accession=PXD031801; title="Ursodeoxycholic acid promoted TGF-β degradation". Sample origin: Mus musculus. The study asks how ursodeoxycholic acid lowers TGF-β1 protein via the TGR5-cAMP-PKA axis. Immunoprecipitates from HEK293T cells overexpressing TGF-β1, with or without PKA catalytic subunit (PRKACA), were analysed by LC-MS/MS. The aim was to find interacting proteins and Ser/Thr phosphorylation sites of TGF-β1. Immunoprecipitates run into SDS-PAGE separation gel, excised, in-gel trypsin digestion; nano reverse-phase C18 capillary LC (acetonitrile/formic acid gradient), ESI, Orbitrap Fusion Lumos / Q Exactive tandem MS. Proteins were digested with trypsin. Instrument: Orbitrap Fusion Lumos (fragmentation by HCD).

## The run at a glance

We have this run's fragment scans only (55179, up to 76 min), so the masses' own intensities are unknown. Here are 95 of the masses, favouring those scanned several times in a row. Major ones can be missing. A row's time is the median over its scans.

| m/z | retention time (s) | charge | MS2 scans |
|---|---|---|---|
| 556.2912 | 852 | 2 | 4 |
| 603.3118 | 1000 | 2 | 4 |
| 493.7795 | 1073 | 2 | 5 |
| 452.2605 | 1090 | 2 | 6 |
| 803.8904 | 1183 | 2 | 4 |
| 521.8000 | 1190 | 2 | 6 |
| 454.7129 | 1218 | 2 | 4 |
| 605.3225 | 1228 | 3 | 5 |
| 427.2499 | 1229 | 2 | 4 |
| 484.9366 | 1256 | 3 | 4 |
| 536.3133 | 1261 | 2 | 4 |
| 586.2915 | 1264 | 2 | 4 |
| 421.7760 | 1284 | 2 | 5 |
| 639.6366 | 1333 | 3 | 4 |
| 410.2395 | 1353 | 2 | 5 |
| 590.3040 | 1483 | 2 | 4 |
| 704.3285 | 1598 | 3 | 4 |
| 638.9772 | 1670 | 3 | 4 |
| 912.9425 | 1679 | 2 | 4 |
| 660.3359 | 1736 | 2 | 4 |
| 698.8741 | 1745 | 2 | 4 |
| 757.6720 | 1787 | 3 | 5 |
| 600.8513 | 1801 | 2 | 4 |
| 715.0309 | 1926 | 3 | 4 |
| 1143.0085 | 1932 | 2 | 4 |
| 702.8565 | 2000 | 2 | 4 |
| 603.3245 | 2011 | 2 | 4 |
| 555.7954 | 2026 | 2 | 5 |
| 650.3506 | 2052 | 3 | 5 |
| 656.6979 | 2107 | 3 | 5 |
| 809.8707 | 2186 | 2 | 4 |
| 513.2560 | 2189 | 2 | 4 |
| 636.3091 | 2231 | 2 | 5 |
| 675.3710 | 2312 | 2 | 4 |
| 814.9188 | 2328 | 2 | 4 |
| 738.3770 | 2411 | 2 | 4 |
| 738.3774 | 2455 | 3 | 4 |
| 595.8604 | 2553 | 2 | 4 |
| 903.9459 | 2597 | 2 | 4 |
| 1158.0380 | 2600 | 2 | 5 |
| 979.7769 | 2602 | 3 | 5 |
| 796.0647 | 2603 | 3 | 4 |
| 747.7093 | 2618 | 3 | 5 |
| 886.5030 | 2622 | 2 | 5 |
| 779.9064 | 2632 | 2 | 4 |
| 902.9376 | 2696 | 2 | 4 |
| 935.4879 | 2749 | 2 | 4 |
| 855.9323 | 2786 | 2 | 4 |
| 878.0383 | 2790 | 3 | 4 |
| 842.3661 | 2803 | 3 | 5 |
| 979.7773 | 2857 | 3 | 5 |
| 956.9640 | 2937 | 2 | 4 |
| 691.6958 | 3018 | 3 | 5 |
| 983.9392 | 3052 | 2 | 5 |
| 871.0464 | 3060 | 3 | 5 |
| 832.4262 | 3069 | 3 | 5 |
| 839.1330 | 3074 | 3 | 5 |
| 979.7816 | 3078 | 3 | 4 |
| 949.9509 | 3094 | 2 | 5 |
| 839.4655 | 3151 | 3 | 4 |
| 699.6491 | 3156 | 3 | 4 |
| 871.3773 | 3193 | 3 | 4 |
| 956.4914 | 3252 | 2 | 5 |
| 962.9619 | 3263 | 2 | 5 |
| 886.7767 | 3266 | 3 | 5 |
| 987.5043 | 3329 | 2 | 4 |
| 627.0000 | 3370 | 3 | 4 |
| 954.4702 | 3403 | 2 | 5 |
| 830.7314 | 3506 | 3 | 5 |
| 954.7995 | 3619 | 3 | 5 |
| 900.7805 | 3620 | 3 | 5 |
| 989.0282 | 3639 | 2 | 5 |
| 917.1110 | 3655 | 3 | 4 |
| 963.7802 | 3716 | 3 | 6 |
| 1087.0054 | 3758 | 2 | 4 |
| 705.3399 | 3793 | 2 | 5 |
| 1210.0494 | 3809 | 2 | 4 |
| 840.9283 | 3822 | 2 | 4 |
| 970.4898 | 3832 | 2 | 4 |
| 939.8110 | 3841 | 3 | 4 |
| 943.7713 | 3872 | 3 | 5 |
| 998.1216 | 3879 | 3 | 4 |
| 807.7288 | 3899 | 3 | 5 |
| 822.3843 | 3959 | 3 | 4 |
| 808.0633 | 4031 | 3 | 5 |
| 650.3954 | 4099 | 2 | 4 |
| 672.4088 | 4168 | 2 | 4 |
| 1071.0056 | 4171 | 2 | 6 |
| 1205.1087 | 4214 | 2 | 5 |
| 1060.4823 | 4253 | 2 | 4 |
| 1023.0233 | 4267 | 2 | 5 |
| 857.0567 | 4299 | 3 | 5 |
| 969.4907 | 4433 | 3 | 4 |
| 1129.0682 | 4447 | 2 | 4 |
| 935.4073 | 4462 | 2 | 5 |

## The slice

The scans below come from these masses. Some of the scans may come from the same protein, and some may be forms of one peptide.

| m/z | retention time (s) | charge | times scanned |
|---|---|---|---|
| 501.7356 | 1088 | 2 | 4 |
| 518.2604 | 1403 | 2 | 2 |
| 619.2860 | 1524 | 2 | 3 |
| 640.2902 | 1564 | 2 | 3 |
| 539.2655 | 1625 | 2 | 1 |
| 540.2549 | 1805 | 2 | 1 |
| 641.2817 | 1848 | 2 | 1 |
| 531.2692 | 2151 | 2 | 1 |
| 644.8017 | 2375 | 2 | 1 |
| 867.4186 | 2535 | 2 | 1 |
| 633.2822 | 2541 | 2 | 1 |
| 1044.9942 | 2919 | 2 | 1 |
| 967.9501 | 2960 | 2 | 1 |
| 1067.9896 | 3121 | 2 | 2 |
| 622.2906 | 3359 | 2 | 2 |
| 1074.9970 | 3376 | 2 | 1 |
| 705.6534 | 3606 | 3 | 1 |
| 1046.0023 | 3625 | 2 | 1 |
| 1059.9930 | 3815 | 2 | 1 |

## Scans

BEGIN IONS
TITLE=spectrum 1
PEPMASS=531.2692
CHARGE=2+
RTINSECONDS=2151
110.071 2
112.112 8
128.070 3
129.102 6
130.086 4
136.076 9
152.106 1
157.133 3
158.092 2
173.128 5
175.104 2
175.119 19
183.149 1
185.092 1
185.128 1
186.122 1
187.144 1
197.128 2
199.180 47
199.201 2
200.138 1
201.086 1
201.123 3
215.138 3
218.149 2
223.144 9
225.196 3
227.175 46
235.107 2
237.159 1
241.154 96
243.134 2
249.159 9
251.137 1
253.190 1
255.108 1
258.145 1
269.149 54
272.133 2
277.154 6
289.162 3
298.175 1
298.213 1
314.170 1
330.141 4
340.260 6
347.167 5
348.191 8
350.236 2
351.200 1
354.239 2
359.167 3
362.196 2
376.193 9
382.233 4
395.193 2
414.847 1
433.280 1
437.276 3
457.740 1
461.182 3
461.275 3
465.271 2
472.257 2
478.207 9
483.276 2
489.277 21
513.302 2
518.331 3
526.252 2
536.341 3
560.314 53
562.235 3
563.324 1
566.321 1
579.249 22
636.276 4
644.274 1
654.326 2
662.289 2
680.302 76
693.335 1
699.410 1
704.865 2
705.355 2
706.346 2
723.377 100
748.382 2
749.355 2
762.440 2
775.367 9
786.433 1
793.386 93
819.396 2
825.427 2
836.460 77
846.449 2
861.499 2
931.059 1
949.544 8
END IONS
Call: [Delta:H(2)C(2)]-ELLTTMGDR (favoured)
Protein: Myosin regulatory light chain 12B (Myl12b, Q3THE2) (or a close relative), if the peptide is right
Explained peaks: 128.070 is a1, 158.092 is y1-17, 175.119 is y1, 187.144 is internal LT-28, 197.128 is internal LT-18, 199.180 is internal LL-28, 215.138 is internal LT, 227.175 is internal LL, 241.154 is a2, 251.137 is b2-18, 269.149 is b2, 272.133 is y2-18, 330.141 is y3-17, 347.167 is y3, 354.239 is a3, 382.233 is b3, 461.182 is y4-17, 465.271 is b4-18, 478.207 is y4, 483.276 is b4, 566.321 is b5-18, 579.249 is y5, 662.289 is y6-18, 680.302 is y6, 793.386 is y7

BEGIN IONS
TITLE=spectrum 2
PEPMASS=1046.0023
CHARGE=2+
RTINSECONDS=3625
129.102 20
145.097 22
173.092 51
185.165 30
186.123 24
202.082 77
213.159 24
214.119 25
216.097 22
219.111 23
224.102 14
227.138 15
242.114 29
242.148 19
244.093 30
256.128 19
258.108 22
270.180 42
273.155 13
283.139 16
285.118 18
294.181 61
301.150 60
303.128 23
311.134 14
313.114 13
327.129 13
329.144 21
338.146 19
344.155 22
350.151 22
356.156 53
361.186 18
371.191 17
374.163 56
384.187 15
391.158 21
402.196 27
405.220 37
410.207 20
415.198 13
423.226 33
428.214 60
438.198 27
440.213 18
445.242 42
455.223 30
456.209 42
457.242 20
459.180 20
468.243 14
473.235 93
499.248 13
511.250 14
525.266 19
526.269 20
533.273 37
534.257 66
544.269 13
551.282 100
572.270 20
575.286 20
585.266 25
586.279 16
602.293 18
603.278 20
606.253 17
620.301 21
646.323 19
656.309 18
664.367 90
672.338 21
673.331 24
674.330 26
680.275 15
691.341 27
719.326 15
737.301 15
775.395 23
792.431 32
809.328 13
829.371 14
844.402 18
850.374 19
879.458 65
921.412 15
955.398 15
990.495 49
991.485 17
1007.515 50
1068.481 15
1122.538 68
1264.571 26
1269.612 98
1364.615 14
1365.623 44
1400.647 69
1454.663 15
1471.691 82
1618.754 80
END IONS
Call: ATSNVFAMFDQSQIQEFK (probable)
Protein: Myosin regulatory light chain 12B (Myl12b, Q3THE2) (or a close relative)
Explained peaks: 129.102 is y1-18, 145.097 is a2, 173.092 is b2, 186.123 is internal NV-28, 202.082 is internal SN, 214.119 is internal NV, 216.097 is internal QS, 219.111 is internal FA, 242.114 is b3-18, 242.148 is internal QI, 244.093 is internal DQ, 258.108 is internal QE, 283.139 is internal SNV-18, 285.118 is internal TSN-18, 294.181 is y2, 301.150 is internal SNV, 303.128 is internal TSN, 344.155 is internal QSQ, 350.151 is internal FAM, 356.156 is b4-18, 361.186 is internal NVF, 371.191 is internal IQE, 374.163 is b4, 391.158 is internal FDQ, 402.196 is internal TSNV, 423.226 is y3, 445.242 is a5, 455.223 is b5-18, 456.209 is b5-17, 457.242 is internal QSQI, 459.180 is internal DQSQ, 473.235 is b5, 499.248 is internal QIQE, 533.273 is y4-18, 534.257 is y4-17, 551.282 is y4, 602.293 is b6-18, 603.278 is b6-17, 620.301 is b6, 664.367 is y5, 673.331 is b7-18, 691.341 is b7, 775.395 is y6-17, 792.431 is y6, 879.458 is y7, 990.495 is y8-17, 1007.515 is y8, 1122.538 is y9, 1269.612 is y10, 1400.647 is y11, 1454.663 is y12-17, 1471.691 is y12, 1618.754 is y13
Likely interfering peptide: IVGLDQVTGMTETAFGSAYK, 2+, precursor 1044.52. Ions: 213.159 is b2, 270.180 is b3, 468.243 is y4, 525.266 is y5, 672.338 is y6

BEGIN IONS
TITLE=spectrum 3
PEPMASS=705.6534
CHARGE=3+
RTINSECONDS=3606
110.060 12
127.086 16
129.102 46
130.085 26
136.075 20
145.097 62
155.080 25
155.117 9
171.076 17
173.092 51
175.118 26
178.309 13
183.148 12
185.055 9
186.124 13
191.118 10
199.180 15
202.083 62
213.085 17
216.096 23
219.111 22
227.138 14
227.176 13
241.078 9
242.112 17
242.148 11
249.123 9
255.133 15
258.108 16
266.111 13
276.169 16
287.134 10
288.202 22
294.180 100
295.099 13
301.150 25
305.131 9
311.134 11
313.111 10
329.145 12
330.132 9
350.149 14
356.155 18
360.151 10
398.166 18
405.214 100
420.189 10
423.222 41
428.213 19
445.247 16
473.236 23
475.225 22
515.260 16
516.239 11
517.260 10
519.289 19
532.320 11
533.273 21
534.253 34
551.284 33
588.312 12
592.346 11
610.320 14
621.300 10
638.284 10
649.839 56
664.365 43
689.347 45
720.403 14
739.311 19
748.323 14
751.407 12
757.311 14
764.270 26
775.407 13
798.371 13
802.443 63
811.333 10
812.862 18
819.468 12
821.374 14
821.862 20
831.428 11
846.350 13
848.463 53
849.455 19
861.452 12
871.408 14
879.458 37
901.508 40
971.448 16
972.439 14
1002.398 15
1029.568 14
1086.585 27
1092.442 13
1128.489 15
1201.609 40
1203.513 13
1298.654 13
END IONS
Compared with scan 2, the neutral mass is about 23.95 Da heavier. The peaks in common include that scan's b2, b5, y2, y3, y4, y5 and y7.
Call: ATSNVFAMFDQSQIQEFK and an aluminium ion in place of three protons (+23.958 Da), position not fixed by the fragments (probable)
Protein: Myosin regulatory light chain 12B (Myl12b, Q3THE2) (or a close relative)
Explained peaks: 129.102 is y1-18, 130.085 is y1-17, 145.097 is a2, 155.080 is b2-18, 173.092 is b2, 242.112 is b3-18, 276.169 is y2-18, 294.180 is y2, 301.150 is internal SNV, 356.155 is b4-18, 405.214 is y3-18, 423.222 is y3, 473.236 is b5, 533.273 is y4-18, 534.253 is y4-17, 551.284 is y4, 638.284 is y10-18^2, 664.365 is y5, 748.323 is y12^2, 775.407 is y6-17, 812.862 is y13-18^2, 821.862 is y13^2, 861.452 is y7-18, 879.458 is y7, 1128.489 is y9-18

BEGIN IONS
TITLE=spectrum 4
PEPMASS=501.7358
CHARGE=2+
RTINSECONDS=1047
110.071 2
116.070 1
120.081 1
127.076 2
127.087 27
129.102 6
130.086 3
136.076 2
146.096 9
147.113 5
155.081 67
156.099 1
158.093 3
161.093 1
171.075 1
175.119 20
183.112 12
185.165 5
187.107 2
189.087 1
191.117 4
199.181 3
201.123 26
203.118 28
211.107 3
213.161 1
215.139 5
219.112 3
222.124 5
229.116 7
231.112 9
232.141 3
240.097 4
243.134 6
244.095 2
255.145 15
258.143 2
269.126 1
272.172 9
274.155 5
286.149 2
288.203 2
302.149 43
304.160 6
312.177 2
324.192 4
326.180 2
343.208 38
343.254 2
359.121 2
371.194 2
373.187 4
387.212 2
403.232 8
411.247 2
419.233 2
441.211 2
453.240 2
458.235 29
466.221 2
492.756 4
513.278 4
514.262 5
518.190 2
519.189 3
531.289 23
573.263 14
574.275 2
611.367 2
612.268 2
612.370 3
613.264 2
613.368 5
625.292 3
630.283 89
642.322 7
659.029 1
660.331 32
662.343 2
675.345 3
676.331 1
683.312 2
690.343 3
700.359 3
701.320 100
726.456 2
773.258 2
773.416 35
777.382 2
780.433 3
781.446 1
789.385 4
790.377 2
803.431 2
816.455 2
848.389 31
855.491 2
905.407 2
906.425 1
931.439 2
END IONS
Call: no confident match

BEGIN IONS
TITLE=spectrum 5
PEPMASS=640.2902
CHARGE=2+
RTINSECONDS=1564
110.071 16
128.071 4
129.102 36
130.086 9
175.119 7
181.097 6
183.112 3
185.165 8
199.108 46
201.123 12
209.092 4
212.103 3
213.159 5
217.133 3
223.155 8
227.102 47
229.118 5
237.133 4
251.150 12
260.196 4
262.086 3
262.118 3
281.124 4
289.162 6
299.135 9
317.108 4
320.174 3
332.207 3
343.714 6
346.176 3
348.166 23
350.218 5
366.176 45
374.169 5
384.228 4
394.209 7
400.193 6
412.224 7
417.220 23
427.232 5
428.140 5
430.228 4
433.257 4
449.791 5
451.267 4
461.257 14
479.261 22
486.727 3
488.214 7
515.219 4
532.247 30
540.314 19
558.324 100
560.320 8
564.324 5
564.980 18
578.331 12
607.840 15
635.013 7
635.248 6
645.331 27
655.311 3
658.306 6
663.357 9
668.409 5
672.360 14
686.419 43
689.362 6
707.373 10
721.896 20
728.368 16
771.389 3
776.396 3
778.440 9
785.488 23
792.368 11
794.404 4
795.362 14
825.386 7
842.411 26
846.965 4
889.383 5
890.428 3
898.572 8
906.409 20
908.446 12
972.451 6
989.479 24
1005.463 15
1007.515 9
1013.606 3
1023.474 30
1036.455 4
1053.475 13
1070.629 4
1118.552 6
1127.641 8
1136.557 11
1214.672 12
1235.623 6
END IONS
Call: [Delta:H(2)C(2)]-EAFNM[Oxidation]IDQNR (probable)
Protein: Myosin regulatory light chain 12B (Myl12b, Q3THE2) (or a close relative)
Explained peaks: 128.071 is a1, 175.119 is y1, 199.108 is a2, 209.092 is b2-18, 227.102 is b2, 289.162 is y2, 346.176 is a3, 374.169 is b3, 400.193 is y3-17, 417.220 is y3, 488.214 is b4, 515.219 is y4-17, 532.247 is y4, 635.248 is b5, 645.331 is y5, 728.368 is y6-64, 792.368 is y6, 842.411 is y7-64, 889.383 is y7-17, 906.409 is y7, 989.479 is y8-64, 1036.455 is y8-17, 1053.475 is y8

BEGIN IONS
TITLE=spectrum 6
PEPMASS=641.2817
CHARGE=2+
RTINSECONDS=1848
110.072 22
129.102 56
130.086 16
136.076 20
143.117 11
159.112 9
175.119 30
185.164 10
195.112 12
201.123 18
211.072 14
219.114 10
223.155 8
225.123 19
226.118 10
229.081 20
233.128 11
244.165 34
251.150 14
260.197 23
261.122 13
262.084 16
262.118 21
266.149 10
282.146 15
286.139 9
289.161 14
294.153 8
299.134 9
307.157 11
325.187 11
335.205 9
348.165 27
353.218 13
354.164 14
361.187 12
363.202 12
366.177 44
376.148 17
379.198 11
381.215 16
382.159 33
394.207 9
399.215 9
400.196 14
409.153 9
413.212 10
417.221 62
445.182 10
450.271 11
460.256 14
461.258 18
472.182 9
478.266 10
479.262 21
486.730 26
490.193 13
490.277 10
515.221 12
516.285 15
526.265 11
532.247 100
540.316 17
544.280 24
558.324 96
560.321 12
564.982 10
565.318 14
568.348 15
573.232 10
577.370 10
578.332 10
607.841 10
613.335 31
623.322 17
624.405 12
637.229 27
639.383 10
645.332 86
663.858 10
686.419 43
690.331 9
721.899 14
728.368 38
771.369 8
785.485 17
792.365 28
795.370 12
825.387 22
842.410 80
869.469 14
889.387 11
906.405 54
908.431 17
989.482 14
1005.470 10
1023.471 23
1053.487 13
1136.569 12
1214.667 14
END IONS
Relative to scan 5, this peptide measures about 1.98 Da heavier. Recurring here: scan 5's y1, y2, y3, y4, y5, y6, y7 and y8. Shifted by that mass: scan 5's b2 to 229.081, b3 to 376.148, b4 to 490.193, b5 to 637.229.
Call: [Formyl]-EAFNM[Oxidation]IDQNR (probable)
Protein: Myosin regulatory light chain 12B (Myl12b, Q3THE2) (or a close relative)
Explained peaks: 175.119 is y1, 211.072 is b2-18, 229.081 is b2, 289.161 is y2, 376.148 is b3, 400.196 is y3-17, 409.153 is internal FNM[Oxidation], 417.221 is y3, 472.182 is b4-18, 490.193 is b4, 515.221 is y4-17, 532.247 is y4, 573.232 is b5-64, 637.229 is b5, 645.332 is y5, 728.368 is y6-64, 792.365 is y6, 842.410 is y7-64, 889.387 is y7-17, 906.405 is y7, 989.482 is y8-64, 1053.487 is y8

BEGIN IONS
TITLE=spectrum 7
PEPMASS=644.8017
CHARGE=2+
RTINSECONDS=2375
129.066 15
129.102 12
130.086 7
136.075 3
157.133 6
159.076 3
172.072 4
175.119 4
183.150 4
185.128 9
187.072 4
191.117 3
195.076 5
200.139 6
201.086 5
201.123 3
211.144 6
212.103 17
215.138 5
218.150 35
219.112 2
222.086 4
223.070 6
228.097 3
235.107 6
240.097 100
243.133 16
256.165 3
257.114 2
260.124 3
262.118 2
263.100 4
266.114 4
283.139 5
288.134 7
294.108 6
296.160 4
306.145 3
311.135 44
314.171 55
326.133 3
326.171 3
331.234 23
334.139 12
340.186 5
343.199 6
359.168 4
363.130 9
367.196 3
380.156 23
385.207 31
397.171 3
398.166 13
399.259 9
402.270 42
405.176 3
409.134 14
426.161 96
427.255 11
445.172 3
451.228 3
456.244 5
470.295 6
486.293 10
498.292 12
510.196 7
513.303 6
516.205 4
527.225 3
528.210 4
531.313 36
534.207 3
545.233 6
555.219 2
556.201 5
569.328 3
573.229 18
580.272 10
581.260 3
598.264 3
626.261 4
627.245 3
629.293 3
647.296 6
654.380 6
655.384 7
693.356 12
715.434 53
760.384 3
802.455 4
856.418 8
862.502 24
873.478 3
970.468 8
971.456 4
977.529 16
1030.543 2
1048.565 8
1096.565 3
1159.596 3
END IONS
Call: GNFNYIEFT[Formyl]R (uncertain)
Protein: Myosin regulatory light chain 12B (Myl12b, Q3THE2), if the peptide is right
Explained peaks: 136.075 is Y immonium, 172.072 is b2, 175.119 is y1, 451.228 is y3, 580.272 is y4, 693.356 is y5, 856.418 is y6, 970.468 is y7

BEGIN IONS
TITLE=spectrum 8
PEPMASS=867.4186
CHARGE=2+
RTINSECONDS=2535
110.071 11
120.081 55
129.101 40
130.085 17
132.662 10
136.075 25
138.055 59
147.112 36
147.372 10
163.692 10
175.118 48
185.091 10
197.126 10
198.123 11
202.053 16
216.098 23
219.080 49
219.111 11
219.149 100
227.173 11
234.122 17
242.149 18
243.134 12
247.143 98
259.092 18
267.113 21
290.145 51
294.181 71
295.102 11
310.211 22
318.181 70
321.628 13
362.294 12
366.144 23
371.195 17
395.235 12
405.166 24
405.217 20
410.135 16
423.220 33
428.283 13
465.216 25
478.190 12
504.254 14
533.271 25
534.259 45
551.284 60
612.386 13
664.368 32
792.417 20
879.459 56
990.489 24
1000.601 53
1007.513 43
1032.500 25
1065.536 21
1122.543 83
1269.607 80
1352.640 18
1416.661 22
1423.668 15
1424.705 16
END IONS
Against scan 2, the neutral mass is about 357.17 Da lighter. The peaks in common include scan 2's y3, y4, y5, y6, y7, y8, y9 and y10.
Call: VFAM[Oxidation]FDQSQIQEFK (secure)
Protein: Myosin regulatory light chain 12B (Myl12b, Q3THE2) (or a close relative)
Explained peaks: 120.081 is F immonium, 129.101 is y1-18, 130.085 is y1-17, 147.112 is y1, 216.098 is internal QS, 219.080 is internal AM[Oxidation], 219.111 is internal FA, 219.149 is a2, 242.149 is internal QI, 247.143 is b2, 294.181 is y2, 318.181 is b3, 366.144 is internal FAM[Oxidation], 371.195 is internal IQE, 405.217 is y3-18, 410.135 is internal M[Oxidation]FD, 423.220 is y3, 465.216 is b4, 478.190 is internal FDQS, 504.254 is y8^2, 533.271 is y4-18, 534.259 is y4-17, 551.284 is y4, 664.368 is y5, 792.417 is y6, 879.459 is y7, 990.489 is y8-17, 1007.513 is y8, 1122.543 is y9, 1269.607 is y10, 1352.640 is y11-64, 1416.661 is y11

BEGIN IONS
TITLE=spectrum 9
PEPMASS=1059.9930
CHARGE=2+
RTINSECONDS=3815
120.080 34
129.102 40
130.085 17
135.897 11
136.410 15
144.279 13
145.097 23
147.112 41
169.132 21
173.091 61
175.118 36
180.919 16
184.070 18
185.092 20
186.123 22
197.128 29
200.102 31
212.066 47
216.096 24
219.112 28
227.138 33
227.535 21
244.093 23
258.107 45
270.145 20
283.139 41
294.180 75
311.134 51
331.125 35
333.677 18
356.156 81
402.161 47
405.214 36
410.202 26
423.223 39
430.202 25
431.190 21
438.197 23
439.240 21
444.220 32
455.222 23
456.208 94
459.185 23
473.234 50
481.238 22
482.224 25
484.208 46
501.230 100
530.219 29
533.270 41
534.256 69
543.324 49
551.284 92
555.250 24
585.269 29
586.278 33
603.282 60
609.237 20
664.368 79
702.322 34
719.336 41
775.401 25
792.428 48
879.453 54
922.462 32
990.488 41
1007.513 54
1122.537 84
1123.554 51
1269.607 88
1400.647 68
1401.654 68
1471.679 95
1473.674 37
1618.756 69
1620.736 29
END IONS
Relative to scan 2, this peptide measures about 27.98 Da heavier. Shared peaks include that scan's y6, y7, y8, y9, y10, y11, y12 and y13. Shifted by that mass: scan 2's b7 to 719.336.
Call: ATS[Formyl]NVFAMFDQSQIQEFK (favoured) / AT[Formyl]SNVFAMFDQSQIQEFK (outside chance)
Too few site-determining ions to place the modification firmly.
Protein: Myosin regulatory light chain 12B (Myl12b, Q3THE2) (or a close relative), if the peptide is right
Explained peaks, assuming the first: 120.080 is F immonium, 129.102 is y1-18, 130.085 is y1-17, 145.097 is a2, 147.112 is y1, 173.091 is b2, 216.096 is internal QS, 219.112 is internal FA, 244.093 is internal DQ, 258.107 is internal QE, 294.180 is y2, 331.125 is internal TS[Formyl]N, 402.161 is b4, 405.214 is y3-18, 423.223 is y3, 459.185 is internal DQSQ, 473.234 is a5, 484.208 is b5-17, 501.230 is b5, 533.270 is y4-18, 534.256 is y4-17, 551.284 is y4, 664.368 is y5, 719.336 is b7, 775.401 is y6-17, 792.428 is y6, 879.453 is y7, 990.488 is y8-17, 1007.513 is y8, 1122.537 is y9, 1269.607 is y10, 1400.647 is y11, 1401.654 is y11 13C, 1471.679 is y12, 1618.756 is y13

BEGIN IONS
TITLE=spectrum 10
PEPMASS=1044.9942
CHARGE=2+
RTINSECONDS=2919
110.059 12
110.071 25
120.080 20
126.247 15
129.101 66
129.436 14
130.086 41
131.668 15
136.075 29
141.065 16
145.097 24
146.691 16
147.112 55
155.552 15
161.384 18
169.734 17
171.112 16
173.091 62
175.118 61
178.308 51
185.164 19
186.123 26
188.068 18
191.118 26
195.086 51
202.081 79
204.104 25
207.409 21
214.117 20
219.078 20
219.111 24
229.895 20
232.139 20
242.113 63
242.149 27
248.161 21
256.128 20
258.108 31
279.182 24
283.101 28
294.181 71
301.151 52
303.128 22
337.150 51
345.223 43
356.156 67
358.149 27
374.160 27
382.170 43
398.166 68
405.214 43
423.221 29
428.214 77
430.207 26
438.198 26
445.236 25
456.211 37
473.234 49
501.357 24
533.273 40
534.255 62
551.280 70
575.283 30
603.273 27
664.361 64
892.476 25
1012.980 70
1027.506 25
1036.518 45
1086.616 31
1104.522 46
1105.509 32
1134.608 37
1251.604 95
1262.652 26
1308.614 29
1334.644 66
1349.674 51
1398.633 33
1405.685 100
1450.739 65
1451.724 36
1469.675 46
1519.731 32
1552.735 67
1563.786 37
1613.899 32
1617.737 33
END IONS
Compared with scan 2, the neutral mass is about 2.02 Da lighter. Recurring here: that scan's b2, b4, b5, y2, y3, y4 and y5. Shifted by that mass: scan 2's y11 to 1398.633, y12 to 1469.675.
Call: ATSNVFAM[Oxidation]FD[Dehydrated]QSQIQEFK (uncertain) / ATSNVFAM[Oxidation]FDQS[Dehydrated]QIQEFK (outside chance)
Too few site-determining ions to place the modification firmly.
Protein: Myosin regulatory light chain 12B (Myl12b, Q3THE2) (or a close relative)
Explained peaks, assuming the first: 120.080 is F immonium, 129.101 is y1-18, 130.086 is y1-17, 145.097 is a2, 147.112 is y1, 173.091 is b2, 242.113 is b3-18, 294.181 is y2, 301.151 is internal SNV, 303.128 is internal TSN, 356.156 is b4-18, 374.160 is b4, 405.214 is y3-18, 423.221 is y3, 445.236 is a5, 456.211 is b5-17, 473.234 is b5, 533.273 is y4-18, 534.255 is y4-17, 551.280 is y4, 603.273 is b6-17, 664.361 is y5, 1012.980 is prec-64^2, 1104.522 is y9, 1251.604 is y10, 1398.633 is y11, 1469.675 is y12, 1552.735 is y13-64

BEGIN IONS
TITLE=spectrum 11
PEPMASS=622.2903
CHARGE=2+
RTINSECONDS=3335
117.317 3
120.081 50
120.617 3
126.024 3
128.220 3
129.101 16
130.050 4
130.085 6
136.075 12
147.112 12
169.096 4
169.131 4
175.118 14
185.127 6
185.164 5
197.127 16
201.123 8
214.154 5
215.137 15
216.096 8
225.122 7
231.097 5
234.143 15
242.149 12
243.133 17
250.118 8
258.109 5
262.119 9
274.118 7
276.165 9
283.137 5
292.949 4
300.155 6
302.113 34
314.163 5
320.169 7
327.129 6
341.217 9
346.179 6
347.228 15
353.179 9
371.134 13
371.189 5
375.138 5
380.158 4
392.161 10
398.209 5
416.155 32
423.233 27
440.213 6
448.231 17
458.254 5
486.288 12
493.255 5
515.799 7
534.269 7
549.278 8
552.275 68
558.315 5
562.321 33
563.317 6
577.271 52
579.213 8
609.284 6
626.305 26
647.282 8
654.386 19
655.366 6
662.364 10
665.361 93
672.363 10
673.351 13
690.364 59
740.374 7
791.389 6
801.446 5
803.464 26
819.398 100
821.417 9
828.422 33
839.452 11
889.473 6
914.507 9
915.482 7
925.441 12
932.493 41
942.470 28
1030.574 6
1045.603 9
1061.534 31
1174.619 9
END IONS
Call: GN[Ammonia-loss]FNYIEFTR (favoured)
Protein: Myosin regulatory light chain 12B (Myl12b, Q3THE2), if the peptide is right
Explained peaks: 120.081 is F immonium, 136.075 is Y immonium, 175.118 is y1, 274.118 is a3, 276.165 is y2, 302.113 is b3, 416.155 is b4, 423.233 is y3, 534.269 is y4-18, 552.275 is y4, 579.213 is b5, 665.361 is y5, 828.422 is y6, 925.441 is y7-17, 942.470 is y7

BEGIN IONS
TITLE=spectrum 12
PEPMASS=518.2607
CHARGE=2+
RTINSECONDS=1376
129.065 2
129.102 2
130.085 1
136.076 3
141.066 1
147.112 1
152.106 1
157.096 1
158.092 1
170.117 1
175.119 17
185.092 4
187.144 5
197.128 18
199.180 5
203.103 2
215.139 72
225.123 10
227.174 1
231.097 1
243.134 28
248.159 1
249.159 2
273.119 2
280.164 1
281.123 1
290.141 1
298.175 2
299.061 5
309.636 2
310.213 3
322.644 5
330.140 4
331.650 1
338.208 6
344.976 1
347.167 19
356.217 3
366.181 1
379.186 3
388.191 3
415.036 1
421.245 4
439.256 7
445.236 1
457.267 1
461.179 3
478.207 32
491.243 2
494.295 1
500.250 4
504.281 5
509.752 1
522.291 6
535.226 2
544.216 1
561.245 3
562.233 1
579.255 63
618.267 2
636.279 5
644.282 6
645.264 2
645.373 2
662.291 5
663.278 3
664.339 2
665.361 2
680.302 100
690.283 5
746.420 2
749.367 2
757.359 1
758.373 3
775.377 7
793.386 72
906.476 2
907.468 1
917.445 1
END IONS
Call: ELLTTMGDR (secure)
Protein: Myosin regulatory light chain 12B (Myl12b, Q3THE2) (or a close relative)
Explained peaks: 158.092 is y1-17, 175.119 is y1, 185.092 is internal TT-18, 199.180 is internal LL-28, 203.103 is internal TT, 215.139 is a2, 225.123 is b2-18, 227.174 is internal LL, 231.097 is y4-17^2, 243.134 is b2, 273.119 is y2-17, 281.123 is y5-18^2, 330.140 is y3-17, 331.650 is y6-18^2, 338.208 is b3-18, 347.167 is y3, 356.217 is b3, 388.191 is y7-18^2, 439.256 is b4-18, 457.267 is b4, 461.179 is y4-17, 478.207 is y4, 509.752 is prec-17^2, 561.245 is y5-18, 562.233 is y5-17, 579.255 is y5, 662.291 is y6-18, 663.278 is y6-17, 680.302 is y6, 775.377 is y7-18, 793.386 is y7, 906.476 is y8

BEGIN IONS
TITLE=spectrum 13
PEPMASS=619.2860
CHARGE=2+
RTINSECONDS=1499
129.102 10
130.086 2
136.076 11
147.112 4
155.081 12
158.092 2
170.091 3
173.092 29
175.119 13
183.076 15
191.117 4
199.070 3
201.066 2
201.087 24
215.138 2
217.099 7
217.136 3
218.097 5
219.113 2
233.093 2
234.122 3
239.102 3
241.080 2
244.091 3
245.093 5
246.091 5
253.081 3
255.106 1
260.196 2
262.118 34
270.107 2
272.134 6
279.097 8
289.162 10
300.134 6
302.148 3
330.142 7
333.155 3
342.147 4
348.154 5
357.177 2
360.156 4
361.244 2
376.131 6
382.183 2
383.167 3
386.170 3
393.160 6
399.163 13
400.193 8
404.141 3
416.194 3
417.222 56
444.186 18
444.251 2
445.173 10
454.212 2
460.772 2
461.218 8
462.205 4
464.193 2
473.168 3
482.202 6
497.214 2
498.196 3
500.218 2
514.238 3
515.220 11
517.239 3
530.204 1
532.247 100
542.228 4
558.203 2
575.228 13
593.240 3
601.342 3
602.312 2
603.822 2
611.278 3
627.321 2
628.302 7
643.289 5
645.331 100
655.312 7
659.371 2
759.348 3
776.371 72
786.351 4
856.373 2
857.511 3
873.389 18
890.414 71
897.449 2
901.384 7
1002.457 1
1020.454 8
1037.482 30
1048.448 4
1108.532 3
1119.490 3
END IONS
Compared with scan 5, the neutral mass is about 42.01 Da lighter. Recurring here: that scan's y1, y2, y3, y4 and y5. Moved by the same mass: scan 5's b5 to 593.240.
Call: EAFNMIDQNR (secure)
Protein: Myosin regulatory light chain 12B (Myl12b, Q3THE2) (or a close relative)
Explained peaks: 158.092 is y1-17, 173.092 is a2, 175.119 is y1, 183.076 is b2-18, 191.117 is internal AF-28, 201.087 is b2, 218.097 is internal NM-28, 219.113 is internal AF, 234.122 is internal FN-28, 244.091 is internal DQ, 246.091 is internal NM, 262.118 is internal FN, 272.134 is y2-17, 289.162 is y2, 330.142 is b3-18, 333.155 is internal AFN, 348.154 is b3, 357.177 is internal IDQ, 360.156 is internal MID, 393.160 is internal FNM, 400.193 is y3-17, 417.222 is y3, 444.186 is b4-18, 445.173 is b4-17, 464.193 is internal AFNM, 514.238 is y4-18, 515.220 is y4-17, 532.247 is y4, 575.228 is b5-18, 593.240 is b5, 627.321 is y5-18, 628.302 is y5-17, 645.331 is y5, 759.348 is y6-17, 776.371 is y6, 873.389 is y7-17, 890.414 is y7, 1020.454 is y8-17, 1037.482 is y8

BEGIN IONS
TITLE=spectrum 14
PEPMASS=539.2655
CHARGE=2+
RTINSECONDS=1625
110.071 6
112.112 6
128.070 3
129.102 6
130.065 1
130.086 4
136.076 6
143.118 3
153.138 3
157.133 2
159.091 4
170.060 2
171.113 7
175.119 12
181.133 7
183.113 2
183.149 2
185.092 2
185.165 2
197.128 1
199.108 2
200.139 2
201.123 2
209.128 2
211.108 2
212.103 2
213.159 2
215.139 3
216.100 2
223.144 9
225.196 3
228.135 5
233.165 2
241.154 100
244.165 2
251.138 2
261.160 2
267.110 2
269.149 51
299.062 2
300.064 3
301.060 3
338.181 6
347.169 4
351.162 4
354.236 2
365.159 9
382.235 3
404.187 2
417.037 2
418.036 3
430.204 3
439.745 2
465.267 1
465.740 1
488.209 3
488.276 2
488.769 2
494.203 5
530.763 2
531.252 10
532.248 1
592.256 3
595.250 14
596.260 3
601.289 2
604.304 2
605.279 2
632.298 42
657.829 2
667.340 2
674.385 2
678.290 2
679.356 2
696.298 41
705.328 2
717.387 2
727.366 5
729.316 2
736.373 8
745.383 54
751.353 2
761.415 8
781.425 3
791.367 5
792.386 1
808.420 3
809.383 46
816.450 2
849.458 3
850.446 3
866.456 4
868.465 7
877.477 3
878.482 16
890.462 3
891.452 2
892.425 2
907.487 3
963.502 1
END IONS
Call: [Delta:H(2)C(2)]-ELLTTM[Oxidation]GDR (favoured)
Protein: Myosin regulatory light chain 12B (Myl12b, Q3THE2) (or a close relative), if the peptide is right
Explained peaks: 128.070 is a1, 175.119 is y1, 197.128 is internal LT-18, 215.139 is internal LT, 241.154 is a2, 251.138 is b2-18, 269.149 is b2, 347.169 is y3, 354.236 is a3, 382.235 is b3, 430.204 is y4-64, 465.267 is b4-18, 494.203 is y4, 531.252 is y5-64, 595.250 is y5, 632.298 is y6-64, 678.290 is y6-18, 696.298 is y6, 745.383 is y7-64, 791.367 is y7-18, 809.383 is y7

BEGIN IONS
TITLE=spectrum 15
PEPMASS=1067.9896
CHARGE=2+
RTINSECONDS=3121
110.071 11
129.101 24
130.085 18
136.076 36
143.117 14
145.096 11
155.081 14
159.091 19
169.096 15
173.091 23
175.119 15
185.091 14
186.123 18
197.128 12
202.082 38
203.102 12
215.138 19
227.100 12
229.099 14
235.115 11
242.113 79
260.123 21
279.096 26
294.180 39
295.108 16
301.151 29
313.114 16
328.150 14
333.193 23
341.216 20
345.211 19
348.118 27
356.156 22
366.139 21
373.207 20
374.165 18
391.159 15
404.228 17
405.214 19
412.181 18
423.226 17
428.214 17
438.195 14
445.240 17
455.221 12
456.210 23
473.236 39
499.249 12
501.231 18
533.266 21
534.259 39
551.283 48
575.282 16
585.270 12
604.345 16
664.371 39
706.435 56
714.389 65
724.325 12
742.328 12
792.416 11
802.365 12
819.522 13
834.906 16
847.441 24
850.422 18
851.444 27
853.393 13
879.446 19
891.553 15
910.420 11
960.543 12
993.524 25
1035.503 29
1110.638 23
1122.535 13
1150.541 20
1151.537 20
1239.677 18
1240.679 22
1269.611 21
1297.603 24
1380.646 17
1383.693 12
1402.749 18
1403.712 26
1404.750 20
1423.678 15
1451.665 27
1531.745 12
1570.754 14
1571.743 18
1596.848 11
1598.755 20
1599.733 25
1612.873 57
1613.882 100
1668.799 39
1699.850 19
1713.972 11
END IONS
Compared with scan 2, the neutral mass is about 43.97 Da heavier. The peaks in common include that scan's b2, b4, b5, y2, y3, y4, y5 and y6.
Call: ATSNVFAM[Oxidation]FDQS[Formyl]QIQEFK (favoured)
Protein: Myosin regulatory light chain 12B (Myl12b, Q3THE2) (or a close relative), if the peptide is right
Explained peaks: 129.101 is y1-18, 130.085 is y1-17, 145.096 is a2, 155.081 is b2-18, 173.091 is b2, 242.113 is b3-18, 260.123 is b3, 294.180 is y2, 301.151 is internal SNV, 356.156 is b4-18, 374.165 is b4, 391.159 is internal FDQ, 405.214 is y3-18, 423.226 is y3, 445.240 is a5, 455.221 is b5-18, 456.210 is b5-17, 473.236 is b5, 499.249 is internal QIQE, 533.266 is y4-18, 534.259 is y4-17, 551.283 is y4, 664.371 is y5, 792.416 is y6, 1035.503 is y8, 1150.541 is y9, 1151.537 is y9 13C, 1297.603 is y10, 1380.646 is y11-64, 1598.755 is y13-64

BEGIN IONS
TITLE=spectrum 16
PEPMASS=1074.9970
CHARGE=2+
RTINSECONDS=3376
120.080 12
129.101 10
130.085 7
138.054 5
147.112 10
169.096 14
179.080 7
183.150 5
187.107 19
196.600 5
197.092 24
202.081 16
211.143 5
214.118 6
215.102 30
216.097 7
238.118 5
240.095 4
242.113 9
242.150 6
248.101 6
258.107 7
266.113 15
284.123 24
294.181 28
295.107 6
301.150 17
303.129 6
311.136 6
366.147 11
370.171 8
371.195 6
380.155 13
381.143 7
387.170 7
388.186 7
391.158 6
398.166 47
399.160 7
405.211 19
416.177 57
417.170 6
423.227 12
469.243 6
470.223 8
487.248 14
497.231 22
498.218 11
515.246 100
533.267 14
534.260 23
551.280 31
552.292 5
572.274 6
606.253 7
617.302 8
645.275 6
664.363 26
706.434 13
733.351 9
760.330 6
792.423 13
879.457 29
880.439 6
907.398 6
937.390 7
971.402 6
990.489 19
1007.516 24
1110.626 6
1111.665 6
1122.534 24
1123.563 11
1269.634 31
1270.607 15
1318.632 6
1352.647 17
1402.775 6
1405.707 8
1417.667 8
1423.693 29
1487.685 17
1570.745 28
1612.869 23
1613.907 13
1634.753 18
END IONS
Against scan 2, this peptide measures about 57.99 Da heavier. Recurring here: scan 2's y2, y3, y4, y5, y6, y7, y8 and y9.
Call: [Acetyl]-ATSNVFAM[Oxidation]FDQSQIQEFK (probable)
Protein: Myosin regulatory light chain 12B (Myl12b, Q3THE2) (or a close relative)
Explained peaks: 120.080 is F immonium, 129.101 is y1-18, 130.085 is y1-17, 147.112 is y1, 187.107 is a2, 197.092 is b2-18, 202.081 is internal SN, 214.118 is internal NV, 215.102 is b2, 216.097 is internal QS, 242.150 is internal QI, 258.107 is internal QE, 284.123 is b3-18, 294.181 is y2, 301.150 is internal SNV, 303.129 is internal TSN, 366.147 is internal FAM[Oxidation], 371.195 is internal IQE, 391.158 is internal FDQ, 398.166 is b4-18, 405.211 is y3-18, 416.177 is b4, 423.227 is y3, 487.248 is a5, 497.231 is b5-18, 498.218 is b5-17, 515.246 is b5, 533.267 is y4-18, 534.260 is y4-17, 551.280 is y4, 664.363 is y5, 733.351 is b7, 792.423 is y6, 879.457 is y7, 990.489 is y8-17, 1007.516 is y8, 1122.534 is y9, 1352.647 is y11-64, 1423.693 is y12-64, 1487.685 is y12, 1570.745 is y13-64, 1634.753 is y13

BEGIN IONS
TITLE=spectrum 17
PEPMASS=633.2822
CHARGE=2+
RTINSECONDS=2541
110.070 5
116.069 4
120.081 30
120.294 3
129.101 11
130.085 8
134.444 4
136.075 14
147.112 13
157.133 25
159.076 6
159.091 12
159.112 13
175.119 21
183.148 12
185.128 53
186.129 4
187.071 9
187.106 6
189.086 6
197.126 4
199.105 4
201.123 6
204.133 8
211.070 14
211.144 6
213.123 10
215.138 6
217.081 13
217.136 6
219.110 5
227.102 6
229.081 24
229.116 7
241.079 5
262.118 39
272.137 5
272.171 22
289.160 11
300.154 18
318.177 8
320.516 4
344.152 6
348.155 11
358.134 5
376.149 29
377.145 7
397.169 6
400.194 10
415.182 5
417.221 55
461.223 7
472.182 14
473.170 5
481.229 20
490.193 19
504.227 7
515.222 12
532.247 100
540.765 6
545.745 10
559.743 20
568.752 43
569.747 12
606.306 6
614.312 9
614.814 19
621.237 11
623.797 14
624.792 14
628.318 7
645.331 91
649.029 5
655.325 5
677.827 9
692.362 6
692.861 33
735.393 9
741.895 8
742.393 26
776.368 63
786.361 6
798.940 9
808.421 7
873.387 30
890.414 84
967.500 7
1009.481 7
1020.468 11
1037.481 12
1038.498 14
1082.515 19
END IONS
Compared with scan 6, this peptide measures about 16.00 Da lighter. The peaks in common include scan 6's b2, b3, b4, y1, y2, y3, y4 and y5. Shifted by that mass: that scan's b5 to 621.237, y6 to 776.368, y7 to 890.414, y8 to 1037.481.
Call: [Formyl]-EAFNMIDQNR (probable)
Protein: Myosin regulatory light chain 12B (Myl12b, Q3THE2) (or a close relative)
Explained peaks: 120.081 is F immonium, 175.119 is y1, 211.070 is b2-18, 219.110 is internal AF, 229.081 is b2, 262.118 is internal FN, 272.137 is y2-17, 289.160 is y2, 348.155 is a3, 358.134 is b3-18, 376.149 is b3, 400.194 is y3-17, 417.221 is y3, 472.182 is b4-18, 473.170 is b4-17, 490.193 is b4, 515.222 is y4-17, 532.247 is y4, 621.237 is b5, 645.331 is y5, 776.368 is y6, 873.387 is y7-17, 890.414 is y7, 1020.468 is y8-17, 1037.481 is y8

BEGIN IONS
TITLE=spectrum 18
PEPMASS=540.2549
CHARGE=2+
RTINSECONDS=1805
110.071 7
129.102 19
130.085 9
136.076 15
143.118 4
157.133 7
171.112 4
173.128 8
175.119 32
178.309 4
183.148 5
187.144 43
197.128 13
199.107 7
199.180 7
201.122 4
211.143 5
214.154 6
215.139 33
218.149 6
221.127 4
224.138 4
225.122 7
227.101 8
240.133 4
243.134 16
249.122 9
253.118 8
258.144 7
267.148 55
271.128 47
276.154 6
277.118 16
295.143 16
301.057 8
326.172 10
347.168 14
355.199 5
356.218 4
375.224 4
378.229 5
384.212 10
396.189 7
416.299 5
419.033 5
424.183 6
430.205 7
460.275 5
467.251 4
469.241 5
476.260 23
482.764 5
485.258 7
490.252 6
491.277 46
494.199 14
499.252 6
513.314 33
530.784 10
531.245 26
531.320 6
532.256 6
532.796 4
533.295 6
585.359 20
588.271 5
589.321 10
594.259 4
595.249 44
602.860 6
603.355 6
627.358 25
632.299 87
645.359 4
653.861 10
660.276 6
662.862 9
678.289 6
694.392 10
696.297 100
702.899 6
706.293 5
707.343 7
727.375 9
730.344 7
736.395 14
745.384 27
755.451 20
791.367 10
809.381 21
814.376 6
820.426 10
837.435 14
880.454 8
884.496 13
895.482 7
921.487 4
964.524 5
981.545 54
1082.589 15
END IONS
Call: [Formyl]-ELLTTM[Oxidation]GDR (probable)
Protein: Myosin regulatory light chain 12B (Myl12b, Q3THE2) (or a close relative)
Explained peaks: 175.119 is y1, 243.134 is a2, 253.118 is b2-18, 271.128 is b2, 347.168 is y3, 356.218 is a3, 384.212 is b3, 396.189 is y7-18^2, 430.205 is y4-64, 467.251 is b4-18, 485.258 is b4, 494.199 is y4, 531.245 is prec-18^2, 595.249 is y5, 632.299 is y6-64, 678.289 is y6-18, 696.297 is y6, 745.384 is y7-64, 791.367 is y7-18, 809.381 is y7

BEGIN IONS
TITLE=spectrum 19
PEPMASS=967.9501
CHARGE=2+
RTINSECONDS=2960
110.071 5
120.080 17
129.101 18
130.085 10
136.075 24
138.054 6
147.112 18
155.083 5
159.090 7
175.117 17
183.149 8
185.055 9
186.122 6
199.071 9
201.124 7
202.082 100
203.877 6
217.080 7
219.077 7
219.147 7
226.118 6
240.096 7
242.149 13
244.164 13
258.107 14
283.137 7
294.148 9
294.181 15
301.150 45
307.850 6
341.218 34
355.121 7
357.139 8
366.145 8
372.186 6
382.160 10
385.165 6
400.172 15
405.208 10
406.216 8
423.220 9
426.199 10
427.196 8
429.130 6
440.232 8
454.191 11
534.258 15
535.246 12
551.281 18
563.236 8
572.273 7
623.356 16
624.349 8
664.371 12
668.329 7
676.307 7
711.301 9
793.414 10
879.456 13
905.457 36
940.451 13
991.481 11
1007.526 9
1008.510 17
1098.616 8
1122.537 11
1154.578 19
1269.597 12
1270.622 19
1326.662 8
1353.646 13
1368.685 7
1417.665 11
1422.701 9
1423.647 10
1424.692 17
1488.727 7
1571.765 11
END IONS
Against scan 8, the neutral mass is about 201.06 Da heavier. Shared peaks include that scan's y2, y3, y4, y5, y7, y8, y9 and y10.
Call: SNVFAM[Oxidation]FDQSQIQEFK (secure)
Protein: Myosin regulatory light chain 12B (Myl12b, Q3THE2) (or a close relative)
Explained peaks: 120.080 is F immonium, 129.101 is y1-18, 130.085 is y1-17, 147.112 is y1, 185.055 is b2-17, 202.082 is b2, 283.137 is b3-18, 294.181 is y2, 301.150 is b3, 366.145 is internal FAM[Oxidation], 405.208 is y3-18, 423.220 is y3, 534.258 is y4-17, 551.281 is y4, 664.371 is y5, 879.456 is y7, 1007.526 is y8, 1122.537 is y9, 1269.597 is y10

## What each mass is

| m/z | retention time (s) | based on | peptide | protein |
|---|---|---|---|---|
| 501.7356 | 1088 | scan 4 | unassigned | - |
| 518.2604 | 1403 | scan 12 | ELLTTMGDR | Myl12b (or a close relative) |
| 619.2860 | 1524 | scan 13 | EAFNMIDQNR | Myl12b (or a close relative) |
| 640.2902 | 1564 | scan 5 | [Delta:H(2)C(2)]-EAFNM[Oxidation]IDQNR | Myl12b (or a close relative) |
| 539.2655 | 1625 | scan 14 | [Delta:H(2)C(2)]-ELLTTM[Oxidation]GDR (uncertain) | Myl12b (or a close relative), if the peptide is right |
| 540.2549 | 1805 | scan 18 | [Formyl]-ELLTTM[Oxidation]GDR | Myl12b (or a close relative) |
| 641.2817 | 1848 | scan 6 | [Formyl]-EAFNM[Oxidation]IDQNR | Myl12b (or a close relative) |
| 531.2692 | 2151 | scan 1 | [Delta:H(2)C(2)]-ELLTTMGDR (uncertain) | Myl12b (or a close relative), if the peptide is right |
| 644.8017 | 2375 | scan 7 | GNFNYIEFT[Formyl]R (only a guess) | Myl12b, if the peptide is right |
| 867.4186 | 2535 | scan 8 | VFAM[Oxidation]FDQSQIQEFK | Myl12b (or a close relative) |
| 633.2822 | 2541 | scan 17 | [Formyl]-EAFNMIDQNR | Myl12b (or a close relative) |
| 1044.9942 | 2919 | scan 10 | ATSNVFAM[Oxidation]FD[Dehydrated]QSQIQEFK (site uncertain) | Myl12b (or a close relative) |
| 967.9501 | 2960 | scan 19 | SNVFAM[Oxidation]FDQSQIQEFK | Myl12b (or a close relative) |
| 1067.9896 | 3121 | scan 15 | ATSNVFAM[Oxidation]FDQS[Formyl]QIQEFK (uncertain) | Myl12b (or a close relative), if the peptide is right |
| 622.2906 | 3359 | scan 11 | GN[Ammonia-loss]FNYIEFTR (uncertain) | Myl12b, if the peptide is right |
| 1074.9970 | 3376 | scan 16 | [Acetyl]-ATSNVFAM[Oxidation]FDQSQIQEFK | Myl12b (or a close relative) |
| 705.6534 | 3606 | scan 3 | ATSNVFAMFDQSQIQEFK + an aluminium ion in place of three protons (+23.958 Da) (site open) | Myl12b (or a close relative) |
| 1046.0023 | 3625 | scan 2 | ATSNVFAMFDQSQIQEFK | Myl12b (or a close relative) |
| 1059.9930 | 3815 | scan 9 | ATS[Formyl]NVFAMFDQSQIQEFK (uncertain) | Myl12b (or a close relative), if the peptide is right |

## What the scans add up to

- Scans 2, 3, 5, 6, 8, 10, 12, 13, 16, 17, 18 and 19: 5 peptides of Myosin regulatory light chain 12B (Myl12b, Q3THE2). These scans cover residues 18-45 and 125-133 of its 172 residues. Each could also come from a close relative. Scans 1, 7, 9, 11, 14 and 15 may belong here too.